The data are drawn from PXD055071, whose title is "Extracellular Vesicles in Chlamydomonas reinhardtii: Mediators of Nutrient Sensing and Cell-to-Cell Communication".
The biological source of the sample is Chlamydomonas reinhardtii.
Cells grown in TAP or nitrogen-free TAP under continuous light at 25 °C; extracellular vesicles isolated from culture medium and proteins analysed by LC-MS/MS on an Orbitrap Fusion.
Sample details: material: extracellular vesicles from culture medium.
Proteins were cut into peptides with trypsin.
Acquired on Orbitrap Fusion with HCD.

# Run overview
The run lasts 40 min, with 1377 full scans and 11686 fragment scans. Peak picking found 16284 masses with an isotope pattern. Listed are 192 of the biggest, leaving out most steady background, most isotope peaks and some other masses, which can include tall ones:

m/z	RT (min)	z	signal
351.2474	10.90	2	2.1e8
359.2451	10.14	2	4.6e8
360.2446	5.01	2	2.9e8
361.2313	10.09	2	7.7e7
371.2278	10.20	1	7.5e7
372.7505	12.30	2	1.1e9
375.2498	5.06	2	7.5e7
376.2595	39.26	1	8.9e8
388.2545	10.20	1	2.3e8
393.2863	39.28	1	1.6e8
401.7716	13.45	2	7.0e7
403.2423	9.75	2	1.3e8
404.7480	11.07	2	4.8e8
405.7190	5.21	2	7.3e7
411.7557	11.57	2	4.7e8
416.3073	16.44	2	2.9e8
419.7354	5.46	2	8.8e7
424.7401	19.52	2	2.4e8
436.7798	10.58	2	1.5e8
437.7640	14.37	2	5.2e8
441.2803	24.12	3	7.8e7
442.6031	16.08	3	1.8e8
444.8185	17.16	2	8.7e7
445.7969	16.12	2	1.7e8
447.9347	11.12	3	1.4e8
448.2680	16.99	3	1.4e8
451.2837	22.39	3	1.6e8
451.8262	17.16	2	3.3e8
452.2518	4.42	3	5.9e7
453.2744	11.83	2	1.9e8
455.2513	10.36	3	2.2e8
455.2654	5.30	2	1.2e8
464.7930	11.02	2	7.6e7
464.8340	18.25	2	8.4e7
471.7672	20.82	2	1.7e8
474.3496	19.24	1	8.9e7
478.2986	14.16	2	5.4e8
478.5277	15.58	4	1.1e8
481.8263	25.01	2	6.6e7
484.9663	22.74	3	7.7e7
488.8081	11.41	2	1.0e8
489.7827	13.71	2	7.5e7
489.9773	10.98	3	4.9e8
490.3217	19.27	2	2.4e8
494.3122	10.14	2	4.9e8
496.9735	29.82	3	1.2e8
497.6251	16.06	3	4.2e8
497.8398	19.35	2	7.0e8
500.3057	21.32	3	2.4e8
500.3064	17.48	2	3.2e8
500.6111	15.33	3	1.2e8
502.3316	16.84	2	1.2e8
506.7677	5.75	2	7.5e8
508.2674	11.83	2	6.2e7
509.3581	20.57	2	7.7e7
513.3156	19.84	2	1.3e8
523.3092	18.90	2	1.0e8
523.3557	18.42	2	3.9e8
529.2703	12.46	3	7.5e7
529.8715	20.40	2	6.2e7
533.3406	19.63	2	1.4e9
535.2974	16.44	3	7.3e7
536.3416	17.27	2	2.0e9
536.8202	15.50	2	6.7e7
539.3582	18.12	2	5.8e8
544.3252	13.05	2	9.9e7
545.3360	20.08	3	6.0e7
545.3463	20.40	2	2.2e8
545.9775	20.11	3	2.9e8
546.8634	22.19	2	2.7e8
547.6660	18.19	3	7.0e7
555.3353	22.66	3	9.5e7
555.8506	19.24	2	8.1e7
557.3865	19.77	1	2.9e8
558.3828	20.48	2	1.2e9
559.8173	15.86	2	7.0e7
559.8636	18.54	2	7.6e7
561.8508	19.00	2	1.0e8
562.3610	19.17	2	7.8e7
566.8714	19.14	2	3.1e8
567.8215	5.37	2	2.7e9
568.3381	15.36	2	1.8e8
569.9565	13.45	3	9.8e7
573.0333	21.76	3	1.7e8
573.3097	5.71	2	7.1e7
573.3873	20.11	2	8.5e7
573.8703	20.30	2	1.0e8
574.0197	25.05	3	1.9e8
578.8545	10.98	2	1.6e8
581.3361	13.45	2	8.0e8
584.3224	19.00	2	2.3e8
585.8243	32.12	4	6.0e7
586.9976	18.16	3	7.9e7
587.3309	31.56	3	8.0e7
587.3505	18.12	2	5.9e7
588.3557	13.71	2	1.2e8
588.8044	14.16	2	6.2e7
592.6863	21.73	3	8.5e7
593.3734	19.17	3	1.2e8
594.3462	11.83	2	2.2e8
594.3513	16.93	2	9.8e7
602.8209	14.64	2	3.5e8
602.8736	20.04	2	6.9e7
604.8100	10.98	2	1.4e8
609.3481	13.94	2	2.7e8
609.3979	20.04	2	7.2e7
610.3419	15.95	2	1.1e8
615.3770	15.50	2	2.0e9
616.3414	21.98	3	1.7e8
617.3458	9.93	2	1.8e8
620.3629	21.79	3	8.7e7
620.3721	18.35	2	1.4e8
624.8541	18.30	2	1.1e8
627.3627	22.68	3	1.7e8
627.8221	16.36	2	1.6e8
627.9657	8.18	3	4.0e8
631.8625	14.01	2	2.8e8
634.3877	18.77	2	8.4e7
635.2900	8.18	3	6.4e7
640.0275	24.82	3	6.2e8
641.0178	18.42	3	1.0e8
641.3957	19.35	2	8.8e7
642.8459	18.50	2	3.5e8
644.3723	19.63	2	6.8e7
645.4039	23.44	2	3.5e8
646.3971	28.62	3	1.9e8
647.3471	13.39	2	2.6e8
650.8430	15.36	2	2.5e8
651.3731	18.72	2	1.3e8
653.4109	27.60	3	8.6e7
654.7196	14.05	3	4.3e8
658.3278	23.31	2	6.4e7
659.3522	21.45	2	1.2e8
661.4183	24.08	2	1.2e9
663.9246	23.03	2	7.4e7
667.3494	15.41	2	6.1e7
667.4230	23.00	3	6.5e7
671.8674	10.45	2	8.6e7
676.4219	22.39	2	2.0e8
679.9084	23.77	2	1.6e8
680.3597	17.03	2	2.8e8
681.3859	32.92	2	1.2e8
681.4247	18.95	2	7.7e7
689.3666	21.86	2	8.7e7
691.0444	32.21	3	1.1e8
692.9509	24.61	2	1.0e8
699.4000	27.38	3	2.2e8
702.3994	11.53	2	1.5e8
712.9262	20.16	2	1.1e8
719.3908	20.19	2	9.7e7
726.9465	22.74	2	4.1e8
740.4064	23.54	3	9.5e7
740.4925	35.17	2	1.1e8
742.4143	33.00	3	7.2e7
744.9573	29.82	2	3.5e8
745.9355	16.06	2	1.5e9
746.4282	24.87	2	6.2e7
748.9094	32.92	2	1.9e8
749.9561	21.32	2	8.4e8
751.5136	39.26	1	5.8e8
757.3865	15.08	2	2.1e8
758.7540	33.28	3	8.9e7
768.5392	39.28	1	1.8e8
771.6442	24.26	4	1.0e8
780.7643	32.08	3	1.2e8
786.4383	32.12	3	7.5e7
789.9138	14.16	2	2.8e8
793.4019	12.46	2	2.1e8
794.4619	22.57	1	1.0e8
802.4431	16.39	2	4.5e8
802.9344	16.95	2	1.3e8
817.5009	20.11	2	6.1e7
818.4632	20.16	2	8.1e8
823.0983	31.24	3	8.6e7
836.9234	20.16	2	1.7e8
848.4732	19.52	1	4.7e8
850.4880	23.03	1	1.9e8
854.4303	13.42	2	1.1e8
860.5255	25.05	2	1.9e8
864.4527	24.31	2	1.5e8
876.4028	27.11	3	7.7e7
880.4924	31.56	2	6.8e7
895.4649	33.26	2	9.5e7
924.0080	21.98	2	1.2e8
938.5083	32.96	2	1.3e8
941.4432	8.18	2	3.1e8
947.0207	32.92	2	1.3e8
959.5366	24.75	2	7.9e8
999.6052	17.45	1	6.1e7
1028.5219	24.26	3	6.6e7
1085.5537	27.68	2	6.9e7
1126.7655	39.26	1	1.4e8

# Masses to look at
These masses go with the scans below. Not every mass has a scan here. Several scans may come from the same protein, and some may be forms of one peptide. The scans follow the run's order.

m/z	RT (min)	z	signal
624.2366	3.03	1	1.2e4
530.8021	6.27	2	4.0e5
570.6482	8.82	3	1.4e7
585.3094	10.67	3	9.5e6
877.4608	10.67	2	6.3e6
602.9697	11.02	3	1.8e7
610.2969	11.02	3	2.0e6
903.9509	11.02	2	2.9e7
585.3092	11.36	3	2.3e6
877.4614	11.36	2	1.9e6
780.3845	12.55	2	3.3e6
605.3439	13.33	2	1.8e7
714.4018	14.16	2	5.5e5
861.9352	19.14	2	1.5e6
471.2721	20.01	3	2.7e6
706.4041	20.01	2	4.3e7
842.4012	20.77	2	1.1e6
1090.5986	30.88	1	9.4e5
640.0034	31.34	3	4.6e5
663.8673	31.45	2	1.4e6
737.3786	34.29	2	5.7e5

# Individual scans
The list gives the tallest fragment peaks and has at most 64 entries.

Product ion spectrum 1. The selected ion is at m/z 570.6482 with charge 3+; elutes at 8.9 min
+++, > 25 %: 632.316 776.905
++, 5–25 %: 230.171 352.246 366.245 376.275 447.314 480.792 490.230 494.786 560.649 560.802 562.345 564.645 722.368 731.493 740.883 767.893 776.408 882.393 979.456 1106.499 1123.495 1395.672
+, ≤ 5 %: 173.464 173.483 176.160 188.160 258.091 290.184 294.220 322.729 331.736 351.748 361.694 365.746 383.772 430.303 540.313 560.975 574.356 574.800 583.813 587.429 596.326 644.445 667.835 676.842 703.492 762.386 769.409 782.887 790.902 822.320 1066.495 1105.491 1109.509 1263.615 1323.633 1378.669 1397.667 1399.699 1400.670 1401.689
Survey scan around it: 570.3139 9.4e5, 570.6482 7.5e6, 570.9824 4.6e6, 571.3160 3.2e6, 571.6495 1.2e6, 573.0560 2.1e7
Candidate sequences: {"[TMT6plex]-K[TMT6plex]GSPC[Carbamidomethyl]C[Carbamidomethyl]DAK[TMT6plex]": 0.99}
Source protein: Pherophorin domain-containing protein (CHLRE_17g710300v5, A0A2K3CPL3)
Ion assignments: 230.17: whole tag; 258.09: PC[Carbamidomethyl] internal; 294.22: b1(2+); 322.73: b2(2+); 361.69: y4(2+); 366.25: b3(2+); 376.28: y1; 447.31: y2; 490.23: y6(2+); 494.79: b5(2+); 562.35: y3; 564.65: p-18(3+); 574.80: b6(2+); 587.43: b1; 632.32: b7(2+); 644.45: b2; 667.84: b8(2+); 703.49: a3; 722.37: y4; 731.49: b3; 882.39: y5; 979.46: y6; 1066.50: y7; 1105.49: y8-18; 1106.50: y8-17; 1123.50: y8; 1263.62: b7

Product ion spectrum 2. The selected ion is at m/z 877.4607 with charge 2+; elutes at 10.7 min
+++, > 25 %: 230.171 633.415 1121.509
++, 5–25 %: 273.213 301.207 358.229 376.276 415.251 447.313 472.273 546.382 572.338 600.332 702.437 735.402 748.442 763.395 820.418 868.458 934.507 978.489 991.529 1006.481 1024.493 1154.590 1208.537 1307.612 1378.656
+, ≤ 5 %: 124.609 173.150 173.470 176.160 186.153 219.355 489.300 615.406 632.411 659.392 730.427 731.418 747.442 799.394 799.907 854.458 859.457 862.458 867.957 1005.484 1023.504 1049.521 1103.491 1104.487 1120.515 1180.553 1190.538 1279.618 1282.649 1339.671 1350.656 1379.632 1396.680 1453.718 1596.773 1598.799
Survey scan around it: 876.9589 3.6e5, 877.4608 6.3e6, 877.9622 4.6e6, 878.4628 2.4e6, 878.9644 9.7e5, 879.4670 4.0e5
Candidate sequences: {"[TMT6plex]-AGGGQYGGEN[Deamidated]SVAK[TMT6plex]": 0.99}
Source protein: Uncharacterized protein (CHLRE_13g577352v5, A0A2K3D081)
Ion assignments: 230.17: whole tag; 273.21: a1; 301.21: b1; 358.23: b2; 376.28: y1; 415.25: b3; 447.31: y2; 472.27: b4; 546.38: y3; 572.34: a5; 600.33: b5; 615.41: y4-18; 633.42: y4; 730.43: y5-18; 731.42: y5-17; 735.40: a6; 748.44: y5; 763.40: b6; 820.42: b7; 868.46: p-18(2+); 934.51: y7; 978.49: a9; 991.53: y8; 1006.48: b9; 1103.49: b10-18; 1104.49: b10-17; 1121.51: b10; 1154.59: y9; 1180.55: a11; 1190.54: b11-18; 1208.54: b11; 1279.62: a12; 1282.65: y10; 1307.61: b12; 1339.67: y11; 1350.66: a13; 1378.66: b13; 1453.72: y13

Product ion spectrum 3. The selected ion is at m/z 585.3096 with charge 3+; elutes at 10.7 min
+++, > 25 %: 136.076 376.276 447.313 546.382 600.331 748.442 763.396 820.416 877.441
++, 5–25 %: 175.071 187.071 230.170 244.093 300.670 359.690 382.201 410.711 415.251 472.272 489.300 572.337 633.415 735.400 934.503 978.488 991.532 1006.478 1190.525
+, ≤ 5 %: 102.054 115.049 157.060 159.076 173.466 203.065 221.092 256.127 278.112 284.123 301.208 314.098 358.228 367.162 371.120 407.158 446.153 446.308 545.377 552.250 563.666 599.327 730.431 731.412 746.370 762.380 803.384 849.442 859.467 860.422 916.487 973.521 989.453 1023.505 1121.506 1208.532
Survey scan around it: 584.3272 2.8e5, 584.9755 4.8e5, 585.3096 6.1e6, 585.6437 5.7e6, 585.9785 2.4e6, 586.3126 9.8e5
Same neutral mass as scan 2, at another charge and at about the same time. Recurring here: that scan's b11, y1, y2, y3, y4, y5, y7 and y8.
Candidate sequences: {"[TMT6plex]-AGGGQYGGEN[Deamidated]SVAK[TMT6plex]": 0.99}
Source protein: Uncharacterized protein (CHLRE_13g577352v5, A0A2K3D081)
Ion assignments: 102.05: immonium E; 115.05: GG internal; 136.08: immonium Y; 159.08: GE-28 internal; 175.07: N[Deamidated]S-28 internal; 187.07: GE internal; 203.07: N[Deamidated]S internal; 221.09: YG internal; 230.17: whole tag; 244.09: GGE internal; 278.11: YGG internal; 301.21: b1; 358.23: b2; 376.28: y1; 407.16: YGGE internal; 415.25: b3; 447.31: y2; 472.27: b4; 546.38: y3; 572.34: a5; 600.33: b5; 633.42: y4; 730.43: y5-18; 731.41: y5-17; 735.40: a6; 746.37: b6-17; 748.44: y5; 763.40: b6; 803.38: b7-17; 820.42: b7; 849.44: a8; 859.47: y6-18; 877.44: b8; 916.49: y7-18; 934.50: y7; 973.52: y8-18; 978.49: a9; 989.45: b9-17; 991.53: y8; 1006.48: b9; 1121.51: b10; 1190.53: b11-18; 1208.53: b11

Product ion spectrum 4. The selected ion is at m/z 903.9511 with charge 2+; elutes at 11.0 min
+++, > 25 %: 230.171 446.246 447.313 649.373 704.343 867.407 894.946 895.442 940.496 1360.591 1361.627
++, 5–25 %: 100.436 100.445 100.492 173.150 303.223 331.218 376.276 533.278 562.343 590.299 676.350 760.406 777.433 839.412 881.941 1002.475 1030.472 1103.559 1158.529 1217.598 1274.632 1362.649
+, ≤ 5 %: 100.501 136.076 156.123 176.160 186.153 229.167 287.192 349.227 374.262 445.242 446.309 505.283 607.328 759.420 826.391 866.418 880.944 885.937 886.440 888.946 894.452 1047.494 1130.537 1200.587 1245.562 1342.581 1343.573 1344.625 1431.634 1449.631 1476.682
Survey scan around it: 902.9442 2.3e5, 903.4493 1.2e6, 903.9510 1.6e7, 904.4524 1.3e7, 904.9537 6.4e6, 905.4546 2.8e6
Candidate sequences: {"[TMT6plex]-TDSGNYYQSDAK[TMT6plex]": 0.99}
Source protein: Uncharacterized protein (CHLRE_13g577352v5, A0A2K3D081)
Ion assignments: 136.08: immonium Y; 230.17: whole tag; 303.22: a1; 331.22: b1; 376.28: y1; 446.25: b2; 447.31: y2; 505.28: a3; 533.28: b3; 562.34: y3; 590.30: b4; 649.37: y4; 676.35: a5; 704.34: b5; 759.42: y5-18; 760.41: y5-17; 777.43: y5; 839.41: a6; 867.41: b6; 894.95: p-18(2+); 895.44: p-17(2+); 940.50: y6; 1002.48: a7; 1030.47: b7; 1103.56: y7; 1130.54: a8; 1158.53: b8; 1200.59: y8-17; 1217.60: y8; 1245.56: b9; 1274.63: y9; 1342.58: b10-18; 1343.57: b10-17; 1344.63: y10-17; 1360.59: b10; 1431.63: b11; 1476.68: y11

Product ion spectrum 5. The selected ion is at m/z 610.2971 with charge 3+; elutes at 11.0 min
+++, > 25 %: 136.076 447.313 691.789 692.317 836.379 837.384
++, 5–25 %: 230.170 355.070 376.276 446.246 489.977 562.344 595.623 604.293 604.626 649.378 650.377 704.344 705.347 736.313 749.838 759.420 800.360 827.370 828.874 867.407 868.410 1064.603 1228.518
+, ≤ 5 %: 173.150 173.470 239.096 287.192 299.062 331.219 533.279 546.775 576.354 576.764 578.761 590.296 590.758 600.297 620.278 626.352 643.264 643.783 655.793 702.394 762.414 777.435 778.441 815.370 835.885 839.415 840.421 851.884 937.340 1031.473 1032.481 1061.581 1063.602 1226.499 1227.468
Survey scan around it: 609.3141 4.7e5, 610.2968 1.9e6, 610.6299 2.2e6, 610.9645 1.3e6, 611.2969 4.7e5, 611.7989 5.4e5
Candidate sequences: unassigned

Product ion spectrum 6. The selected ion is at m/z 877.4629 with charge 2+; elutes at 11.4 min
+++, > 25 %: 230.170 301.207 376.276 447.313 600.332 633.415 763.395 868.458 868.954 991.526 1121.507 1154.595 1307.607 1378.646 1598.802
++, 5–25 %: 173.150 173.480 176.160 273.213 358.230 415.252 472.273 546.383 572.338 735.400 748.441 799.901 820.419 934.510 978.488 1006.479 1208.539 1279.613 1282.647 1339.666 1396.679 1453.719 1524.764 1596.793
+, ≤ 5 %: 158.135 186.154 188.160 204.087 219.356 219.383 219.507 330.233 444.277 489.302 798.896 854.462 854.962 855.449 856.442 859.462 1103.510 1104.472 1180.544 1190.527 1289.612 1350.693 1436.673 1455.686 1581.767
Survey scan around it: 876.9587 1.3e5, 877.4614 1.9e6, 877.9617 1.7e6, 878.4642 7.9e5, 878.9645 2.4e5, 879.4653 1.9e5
Same neutral mass as scan 3, at another charge. Shared peaks include scan 3's b11, y1, y2, y3, y4, y5, y7 and y8.
Candidate sequences: {"[TMT6plex]-AGGGQYGGEN[Deamidated]SVAK[TMT6plex]": 0.99}
Source protein: Uncharacterized protein (CHLRE_13g577352v5, A0A2K3D081)
Ion assignments: 230.17: whole tag; 273.21: a1; 301.21: b1; 330.23: a2; 358.23: b2; 376.28: y1; 415.25: b3; 444.28: a4; 447.31: y2; 472.27: b4; 546.38: y3; 572.34: a5; 600.33: b5; 633.42: y4; 735.40: a6; 748.44: y5; 763.40: b6; 820.42: b7; 868.46: p-18(2+); 868.95: p-17(2+); 934.51: y7; 978.49: a9; 991.53: y8; 1006.48: b9; 1104.47: b10-17; 1121.51: b10; 1154.60: y9; 1180.54: a11; 1190.53: b11-18; 1208.54: b11; 1279.61: a12; 1282.65: y10; 1307.61: b12; 1339.67: y11; 1378.65: b13; 1453.72: y13

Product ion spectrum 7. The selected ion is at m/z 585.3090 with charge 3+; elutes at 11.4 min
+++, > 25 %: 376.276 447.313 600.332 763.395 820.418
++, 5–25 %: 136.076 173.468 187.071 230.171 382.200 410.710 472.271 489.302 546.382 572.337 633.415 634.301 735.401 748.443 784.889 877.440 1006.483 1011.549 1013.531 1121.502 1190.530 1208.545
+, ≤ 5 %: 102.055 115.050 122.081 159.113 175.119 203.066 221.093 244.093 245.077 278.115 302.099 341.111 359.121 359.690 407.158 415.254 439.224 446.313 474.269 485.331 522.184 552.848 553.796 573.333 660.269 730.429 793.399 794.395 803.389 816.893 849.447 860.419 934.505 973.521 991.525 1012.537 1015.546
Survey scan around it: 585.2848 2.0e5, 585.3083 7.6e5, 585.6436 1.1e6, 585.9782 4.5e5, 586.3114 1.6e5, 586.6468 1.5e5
The same neutral mass as scan 2, at another charge. The peaks in common include scan 2's b11, y1, y2, y3, y4, y5, y7 and y8.
Candidate sequences: {"[TMT6plex]-AGGGQYGGEN[Deamidated]SVAK[TMT6plex]": 0.99}
Source protein: Uncharacterized protein (CHLRE_13g577352v5, A0A2K3D081)
Ion assignments: 102.06: immonium E; 115.05: GG internal; 136.08: immonium Y; 187.07: GE internal; 203.07: N[Deamidated]S internal; 221.09: YG internal; 230.17: whole tag; 244.09: GGE internal; 245.08: EN[Deamidated] internal; 278.12: YGG internal; 302.10: GEN[Deamidated] internal; 359.12: GGEN[Deamidated] internal; 376.28: y1; 407.16: YGGE internal; 415.25: b3; 447.31: y2; 472.27: b4; 546.38: y3; 572.34: a5; 600.33: b5; 633.42: y4; 730.43: y5-18; 735.40: a6; 748.44: y5; 763.40: b6; 803.39: b7-17; 820.42: b7; 849.45: a8; 860.42: b8-17; 877.44: b8; 934.51: y7; 973.52: y8-18; 991.53: y8; 1006.48: b9; 1121.50: b10; 1190.53: b11-18; 1208.55: b11

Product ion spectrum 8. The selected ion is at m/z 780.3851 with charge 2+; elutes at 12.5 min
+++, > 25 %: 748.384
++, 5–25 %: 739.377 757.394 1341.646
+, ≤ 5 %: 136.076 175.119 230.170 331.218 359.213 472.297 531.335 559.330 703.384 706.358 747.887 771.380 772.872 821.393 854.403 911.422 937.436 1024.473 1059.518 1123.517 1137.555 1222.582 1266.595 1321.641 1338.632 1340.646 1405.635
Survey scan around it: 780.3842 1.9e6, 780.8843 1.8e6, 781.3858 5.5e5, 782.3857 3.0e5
Candidate sequences: {"[TMT6plex]-ELSM[Oxidation]DSSQYVR": 0.99}
Source protein: Phosphatase PP2A regulatory subunit A/Splicing factor 3B subunit 1-like HEAT repeat domain-containing protein (CHLRE_11g477300v5, A0A2K3D8G0)
Ion assignments: 136.08: immonium Y; 175.12: y1; 230.17: whole tag; 331.22: a1; 359.21: b1; 472.30: b2; 531.34: a3; 559.33: b3; 739.38: y6; 748.38: p-64(2+); 757.39: b5-64; 771.38: p-18(2+); 821.39: b5; 854.40: y7; 937.44: y8-64; 1024.47: y9-64; 1059.52: b8-64; 1123.52: b8; 1137.56: y10-64; 1222.58: b9-64

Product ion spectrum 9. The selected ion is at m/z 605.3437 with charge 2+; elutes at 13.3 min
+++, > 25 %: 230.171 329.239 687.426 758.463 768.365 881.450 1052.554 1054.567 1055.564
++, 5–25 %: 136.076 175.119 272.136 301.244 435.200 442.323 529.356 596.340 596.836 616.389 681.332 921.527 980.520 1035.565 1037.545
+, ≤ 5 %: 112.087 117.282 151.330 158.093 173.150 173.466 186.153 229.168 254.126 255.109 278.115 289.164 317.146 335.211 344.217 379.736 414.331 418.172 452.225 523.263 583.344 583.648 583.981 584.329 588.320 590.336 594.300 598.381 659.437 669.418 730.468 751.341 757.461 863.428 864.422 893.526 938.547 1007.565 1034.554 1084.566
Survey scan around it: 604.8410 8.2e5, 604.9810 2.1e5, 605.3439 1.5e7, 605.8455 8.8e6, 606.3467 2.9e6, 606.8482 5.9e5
Candidate sequences: {"[TMT6plex]-VLSSAAYNR": 0.99}
Source protein: Uncharacterized protein (CHLRE_09g405100v5, A8J1Q4)
Ion assignments: 112.09: immonium R-17; 136.08: immonium Y; 158.09: y1-17; 175.12: y1; 230.17: whole tag; 272.14: y2-17; 278.12: YN internal; 289.16: y2; 301.24: a1; 317.15: SSAA internal; 329.24: b1; 414.33: a2; 435.20: y3-17; 442.32: b2; 452.23: y3; 523.26: y4; 529.36: b3; 594.30: y5; 596.34: p-18(2+); 596.84: p-17(2+); 598.38: b4-18; 616.39: b4; 669.42: b5-18; 681.33: y6; 687.43: b5; 730.47: a6; 751.34: y7-17; 758.46: b6; 768.37: y7; 864.42: y8-17; 881.45: y8; 893.53: a7; 921.53: b7; 1035.57: b8

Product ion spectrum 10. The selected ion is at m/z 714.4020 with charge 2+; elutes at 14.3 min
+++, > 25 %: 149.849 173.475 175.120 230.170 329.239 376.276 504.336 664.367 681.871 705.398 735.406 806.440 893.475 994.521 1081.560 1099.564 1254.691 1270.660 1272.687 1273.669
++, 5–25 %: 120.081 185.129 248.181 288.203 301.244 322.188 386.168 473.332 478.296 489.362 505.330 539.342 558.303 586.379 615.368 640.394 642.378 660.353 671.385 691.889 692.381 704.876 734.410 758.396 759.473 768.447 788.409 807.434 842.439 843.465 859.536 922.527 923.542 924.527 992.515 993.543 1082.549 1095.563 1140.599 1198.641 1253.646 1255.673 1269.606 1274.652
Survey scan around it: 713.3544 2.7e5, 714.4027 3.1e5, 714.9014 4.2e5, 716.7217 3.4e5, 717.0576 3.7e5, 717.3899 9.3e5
Candidate sequences: {"[TMT6plex]-VW[Oxidation]EQTYK[TMT6plex]": 0.70}
Source protein: Uncharacterized protein (CHLRE_13g577352v5, A0A2K3D081), if the peptide is right
Ion assignments: 230.17: whole tag; 301.24: a1; 329.24: b1; 376.28: y1; 539.34: y2; 640.39: y3; 660.35: b3; 705.40: p-18(2+); 768.45: y4; 788.41: b4; 1081.56: y6-18; 1082.55: y6-17; 1099.56: y6

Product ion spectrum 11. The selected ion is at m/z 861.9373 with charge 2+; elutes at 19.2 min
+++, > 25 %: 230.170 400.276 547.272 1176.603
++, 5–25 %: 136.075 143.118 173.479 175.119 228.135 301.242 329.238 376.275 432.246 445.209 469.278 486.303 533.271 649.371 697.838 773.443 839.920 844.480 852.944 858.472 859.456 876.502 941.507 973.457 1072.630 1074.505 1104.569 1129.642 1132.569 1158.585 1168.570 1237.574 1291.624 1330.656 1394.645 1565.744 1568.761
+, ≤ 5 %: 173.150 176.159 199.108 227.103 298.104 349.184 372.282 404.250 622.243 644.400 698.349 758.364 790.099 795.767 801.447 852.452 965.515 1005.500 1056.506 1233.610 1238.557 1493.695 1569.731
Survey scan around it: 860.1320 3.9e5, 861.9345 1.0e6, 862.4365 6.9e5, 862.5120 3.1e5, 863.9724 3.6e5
Candidate sequences: {"[TMT6plex]-W[Oxidation]DPNTNTYPTLR": 0.90}
Source protein: Pherophorin domain-containing protein (CHLRE_17g710300v5, A0A2K3CPL3)
Ion assignments: 136.08: immonium Y; 175.12: y1; 199.11: PT internal; 230.17: whole tag; 404.25: a1; 432.25: b1; 469.28: y4-17; 486.30: y4; 547.27: b2; 649.37: y5; 758.36: b4; 852.94: p-18(2+); 965.52: y8; 973.46: b6; 1056.51: b7-18; 1074.51: b7; 1158.59: y10-18; 1176.60: y10; 1237.57: b8; 1291.62: y11

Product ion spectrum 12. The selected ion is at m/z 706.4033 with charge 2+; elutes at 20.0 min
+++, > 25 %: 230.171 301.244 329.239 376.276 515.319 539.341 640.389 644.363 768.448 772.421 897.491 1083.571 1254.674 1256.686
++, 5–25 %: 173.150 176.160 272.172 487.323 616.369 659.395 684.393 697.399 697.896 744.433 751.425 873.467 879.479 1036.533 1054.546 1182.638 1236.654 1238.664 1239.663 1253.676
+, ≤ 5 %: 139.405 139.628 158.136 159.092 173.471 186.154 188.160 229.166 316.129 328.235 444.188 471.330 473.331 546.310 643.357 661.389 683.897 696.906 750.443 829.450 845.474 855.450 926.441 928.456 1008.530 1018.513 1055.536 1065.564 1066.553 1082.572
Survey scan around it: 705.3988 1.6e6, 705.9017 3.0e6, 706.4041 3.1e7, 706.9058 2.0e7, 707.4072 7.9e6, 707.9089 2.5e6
Candidate sequences: {"[TMT6plex]-VWEQTYK[TMT6plex]": 0.99}
Source protein: Uncharacterized protein (CHLRE_13g577352v5, A0A2K3D081)
Ion assignments: 159.09: immonium W; 230.17: whole tag; 301.24: a1; 316.13: WE internal; 329.24: b1; 376.28: y1; 444.19: WEQ internal; 487.32: a2; 515.32: b2; 539.34: y2; 616.37: a3; 640.39: y3; 644.36: b3; 697.40: p-18(2+); 697.90: p-17(2+); 750.44: y4-18; 751.43: y4-17; 768.45: y4; 772.42: b4; 845.47: a5; 873.47: b5; 879.48: y5-18; 897.49: y5; 1018.51: b6-18; 1036.53: b6; 1065.56: y6-18; 1066.55: y6-17; 1083.57: y6

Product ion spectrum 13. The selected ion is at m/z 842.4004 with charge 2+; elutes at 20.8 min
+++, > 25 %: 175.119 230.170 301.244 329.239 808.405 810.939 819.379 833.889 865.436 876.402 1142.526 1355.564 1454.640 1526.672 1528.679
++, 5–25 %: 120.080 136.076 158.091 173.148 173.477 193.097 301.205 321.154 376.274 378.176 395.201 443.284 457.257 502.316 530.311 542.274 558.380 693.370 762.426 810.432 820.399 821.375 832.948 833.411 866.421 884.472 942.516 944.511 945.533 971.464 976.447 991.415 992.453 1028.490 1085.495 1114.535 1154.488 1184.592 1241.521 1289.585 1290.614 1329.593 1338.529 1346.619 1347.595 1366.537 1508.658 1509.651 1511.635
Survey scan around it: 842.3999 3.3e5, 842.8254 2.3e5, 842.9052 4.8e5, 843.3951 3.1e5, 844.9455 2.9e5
Candidate sequences: {"[TMT6plex]-VNSYD[Carbamidomethyl]YNFGYR": 0.55}
Source protein: Uncharacterized protein (CHLRE_13g577352v5, A0A2K3D081), if the peptide is right
Ion assignments: 120.08: immonium F; 136.08: immonium Y; 158.09: y1-17; 175.12: y1; 230.17: whole tag; 301.24: a1; 321.15: y2-17; 329.24: b1; 378.18: y3-17; 395.20: y3; 443.28: b2; 502.32: a3; 530.31: b3; 542.27: y4; 693.37: b4; 819.38: y6; 833.41: p-18(2+); 833.89: p-17(2+); 865.44: b5; 991.42: y7; 1028.49: b6; 1114.54: a7; 1142.53: b7; 1154.49: y8; 1241.52: y9; 1289.59: b8; 1329.59: b9-17; 1338.53: y10-17; 1346.62: b9; 1355.56: y10

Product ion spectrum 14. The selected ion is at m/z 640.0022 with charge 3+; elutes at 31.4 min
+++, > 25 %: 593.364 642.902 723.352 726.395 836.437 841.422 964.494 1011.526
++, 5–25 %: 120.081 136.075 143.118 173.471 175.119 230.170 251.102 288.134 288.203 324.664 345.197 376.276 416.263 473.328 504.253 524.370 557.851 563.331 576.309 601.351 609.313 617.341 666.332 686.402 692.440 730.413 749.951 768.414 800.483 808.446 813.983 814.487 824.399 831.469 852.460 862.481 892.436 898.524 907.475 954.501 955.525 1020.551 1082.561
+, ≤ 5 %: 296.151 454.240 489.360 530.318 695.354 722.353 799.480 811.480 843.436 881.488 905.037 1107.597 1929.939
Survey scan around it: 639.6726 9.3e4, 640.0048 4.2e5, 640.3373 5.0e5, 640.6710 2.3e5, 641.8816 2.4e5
Candidate sequences: {"[TMT6plex]-DYTGGIAGLN[Deamidated]YFQIR": 0.99}
Source protein: Uncharacterized protein (CHLRE_13g577352v5, A0A2K3D081)
Ion assignments: 120.08: immonium F; 136.08: immonium Y; 175.12: y1; 230.17: whole tag; 288.20: y2; 345.20: b1; 416.26: y3; 563.33: y4; 609.31: b3; 666.33: b4; 695.35: a5; 723.35: b5; 726.40: y5; 808.45: a6; 824.40: y6-17; 836.44: b6; 841.42: y6; 907.48: b7; 954.50: y7; 964.49: b8; 1011.53: y8; 1082.56: y9

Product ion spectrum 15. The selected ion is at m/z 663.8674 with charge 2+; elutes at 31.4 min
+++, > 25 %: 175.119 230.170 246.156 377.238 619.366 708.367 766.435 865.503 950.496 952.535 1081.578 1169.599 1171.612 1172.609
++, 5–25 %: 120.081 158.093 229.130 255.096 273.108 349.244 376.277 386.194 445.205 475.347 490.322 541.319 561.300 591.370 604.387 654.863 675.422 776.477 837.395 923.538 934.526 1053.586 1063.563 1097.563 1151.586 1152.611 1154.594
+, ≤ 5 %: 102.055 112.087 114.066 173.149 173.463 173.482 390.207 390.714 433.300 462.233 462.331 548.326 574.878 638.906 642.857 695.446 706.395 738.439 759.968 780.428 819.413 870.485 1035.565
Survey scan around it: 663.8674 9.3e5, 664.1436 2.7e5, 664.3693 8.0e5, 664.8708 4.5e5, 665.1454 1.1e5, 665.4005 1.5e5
Candidate sequences: {"[TMT6plex]-FLEFVSEAR": 0.99}
Source protein: Uncharacterized protein (CHLRE_09g393543v5, A8J091)
Ion assignments: 102.06: immonium E; 112.09: immonium R-17; 120.08: immonium F; 158.09: y1-17; 175.12: y1; 229.13: y2-17; 230.17: whole tag; 246.16: y2; 349.24: a1; 377.24: b1; 445.21: y4-17; 462.23: y4; 462.33: a2; 490.32: b2; 561.30: y5; 591.37: a3; 619.37: b3; 654.86: p-18(2+); 708.37: y6; 738.44: a4; 766.44: b4; 865.50: b5; 934.53: b6-18; 950.50: y8; 952.54: b6; 1053.59: a7; 1063.56: b7-18; 1081.58: b7; 1152.61: b8

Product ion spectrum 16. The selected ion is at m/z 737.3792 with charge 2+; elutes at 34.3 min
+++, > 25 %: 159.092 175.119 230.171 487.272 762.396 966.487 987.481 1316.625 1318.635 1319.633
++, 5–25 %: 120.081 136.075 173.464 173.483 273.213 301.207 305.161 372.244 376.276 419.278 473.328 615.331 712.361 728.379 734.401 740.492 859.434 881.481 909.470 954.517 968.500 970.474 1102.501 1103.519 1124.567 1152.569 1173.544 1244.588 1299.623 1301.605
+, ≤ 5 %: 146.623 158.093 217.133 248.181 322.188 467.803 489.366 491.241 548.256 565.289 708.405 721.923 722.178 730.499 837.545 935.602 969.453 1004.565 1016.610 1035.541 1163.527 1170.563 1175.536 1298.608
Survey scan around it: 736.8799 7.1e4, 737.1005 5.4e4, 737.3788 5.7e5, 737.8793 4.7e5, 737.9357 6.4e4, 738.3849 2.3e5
Candidate sequences: {"[TMT6plex]-AADQFFGWFR": 0.99}
Source protein: Transmembrane protein (CHLRE_08g358850v5, A0A2K3DGD1)
Ion assignments: 120.08: immonium F; 158.09: y1-17; 159.09: immonium W; 175.12: y1; 230.17: whole tag; 273.21: a1; 301.21: b1; 305.16: y2-17; 322.19: y2; 372.24: b2; 487.27: b3; 491.24: y3-17; 548.26: y4-17; 565.29: y4; 615.33: b4; 712.36: y5; 728.38: p-18(2+); 734.40: a5; 762.40: b5; 859.43: y6; 909.47: b6; 966.49: b7; 987.48: y7; 1102.50: y8; 1124.57: a8; 1152.57: b8; 1173.54: y9; 1299.62: b9

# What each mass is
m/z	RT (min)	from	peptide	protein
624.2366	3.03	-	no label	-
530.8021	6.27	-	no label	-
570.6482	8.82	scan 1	[TMT6plex]-K[TMT6plex]GSPC[Carbamidomethyl]C[Carbamidomethyl]DAK[TMT6plex]	Pherophorin domain-containing protein (A0A2K3CPL3)
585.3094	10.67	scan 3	[TMT6plex]-AGGGQYGGEN[Deamidated]SVAK[TMT6plex]	Uncharacterized protein (A0A2K3D081)
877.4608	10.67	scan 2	[TMT6plex]-AGGGQYGGEN[Deamidated]SVAK[TMT6plex]	Uncharacterized protein (A0A2K3D081)
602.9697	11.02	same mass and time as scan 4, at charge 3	[TMT6plex]-TDSGNYYQSDAK[TMT6plex]	Uncharacterized protein (A0A2K3D081)
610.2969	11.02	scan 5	no label	-
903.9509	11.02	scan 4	[TMT6plex]-TDSGNYYQSDAK[TMT6plex]	Uncharacterized protein (A0A2K3D081)
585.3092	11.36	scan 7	[TMT6plex]-AGGGQYGGEN[Deamidated]SVAK[TMT6plex]	Uncharacterized protein (A0A2K3D081)
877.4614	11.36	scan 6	[TMT6plex]-AGGGQYGGEN[Deamidated]SVAK[TMT6plex]	Uncharacterized protein (A0A2K3D081)
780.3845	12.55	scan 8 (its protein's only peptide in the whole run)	[TMT6plex]-ELSM[Oxidation]DSSQYVR	Phosphatase PP2A regulatory subunit A/Splicing factor 3B subunit 1-like HEAT repeat domain-containing protein (A0A2K3D8G0) (rests on one peptide)
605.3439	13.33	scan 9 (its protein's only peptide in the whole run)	[TMT6plex]-VLSSAAYNR	Uncharacterized protein (A8J1Q4) (rests on one peptide)
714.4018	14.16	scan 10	[TMT6plex]-VW[Oxidation]EQTYK[TMT6plex] (uncertain)	Uncharacterized protein (A0A2K3D081), if the peptide is right
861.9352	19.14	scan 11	[TMT6plex]-W[Oxidation]DPNTNTYPTLR	Pherophorin domain-containing protein (A0A2K3CPL3)
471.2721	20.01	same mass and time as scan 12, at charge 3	[TMT6plex]-VWEQTYK[TMT6plex]	Uncharacterized protein (A0A2K3D081)
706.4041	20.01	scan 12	[TMT6plex]-VWEQTYK[TMT6plex]	Uncharacterized protein (A0A2K3D081)
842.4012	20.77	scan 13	[TMT6plex]-VNSYD[Carbamidomethyl]YNFGYR (uncertain)	Uncharacterized protein (A0A2K3D081), if the peptide is right
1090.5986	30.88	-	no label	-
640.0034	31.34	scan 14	[TMT6plex]-DYTGGIAGLN[Deamidated]YFQIR	Uncharacterized protein (A0A2K3D081)
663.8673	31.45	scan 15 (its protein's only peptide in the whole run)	[TMT6plex]-FLEFVSEAR	Uncharacterized protein (A8J091) (rests on one peptide)
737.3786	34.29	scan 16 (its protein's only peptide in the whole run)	[TMT6plex]-AADQFFGWFR	Transmembrane protein (A0A2K3DGD1) (rests on one peptide)

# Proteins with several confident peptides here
- Scans 1 and 11: 2 peptides of Pherophorin domain-containing protein (CHLRE_17g710300v5, A0A2K3CPL3). These scans cover residues 98-106 and 359-370 of its 763 residues.
- Scans 2, 3, 4, 6, 7, 12 and 14: 4 peptides of Uncharacterized protein (CHLRE_13g577352v5, A0A2K3D081). These scans cover residues 608-619, 659-665, 957-971 and 1422-1435 of its 1765 residues. Scans 10 and 13 may belong here too.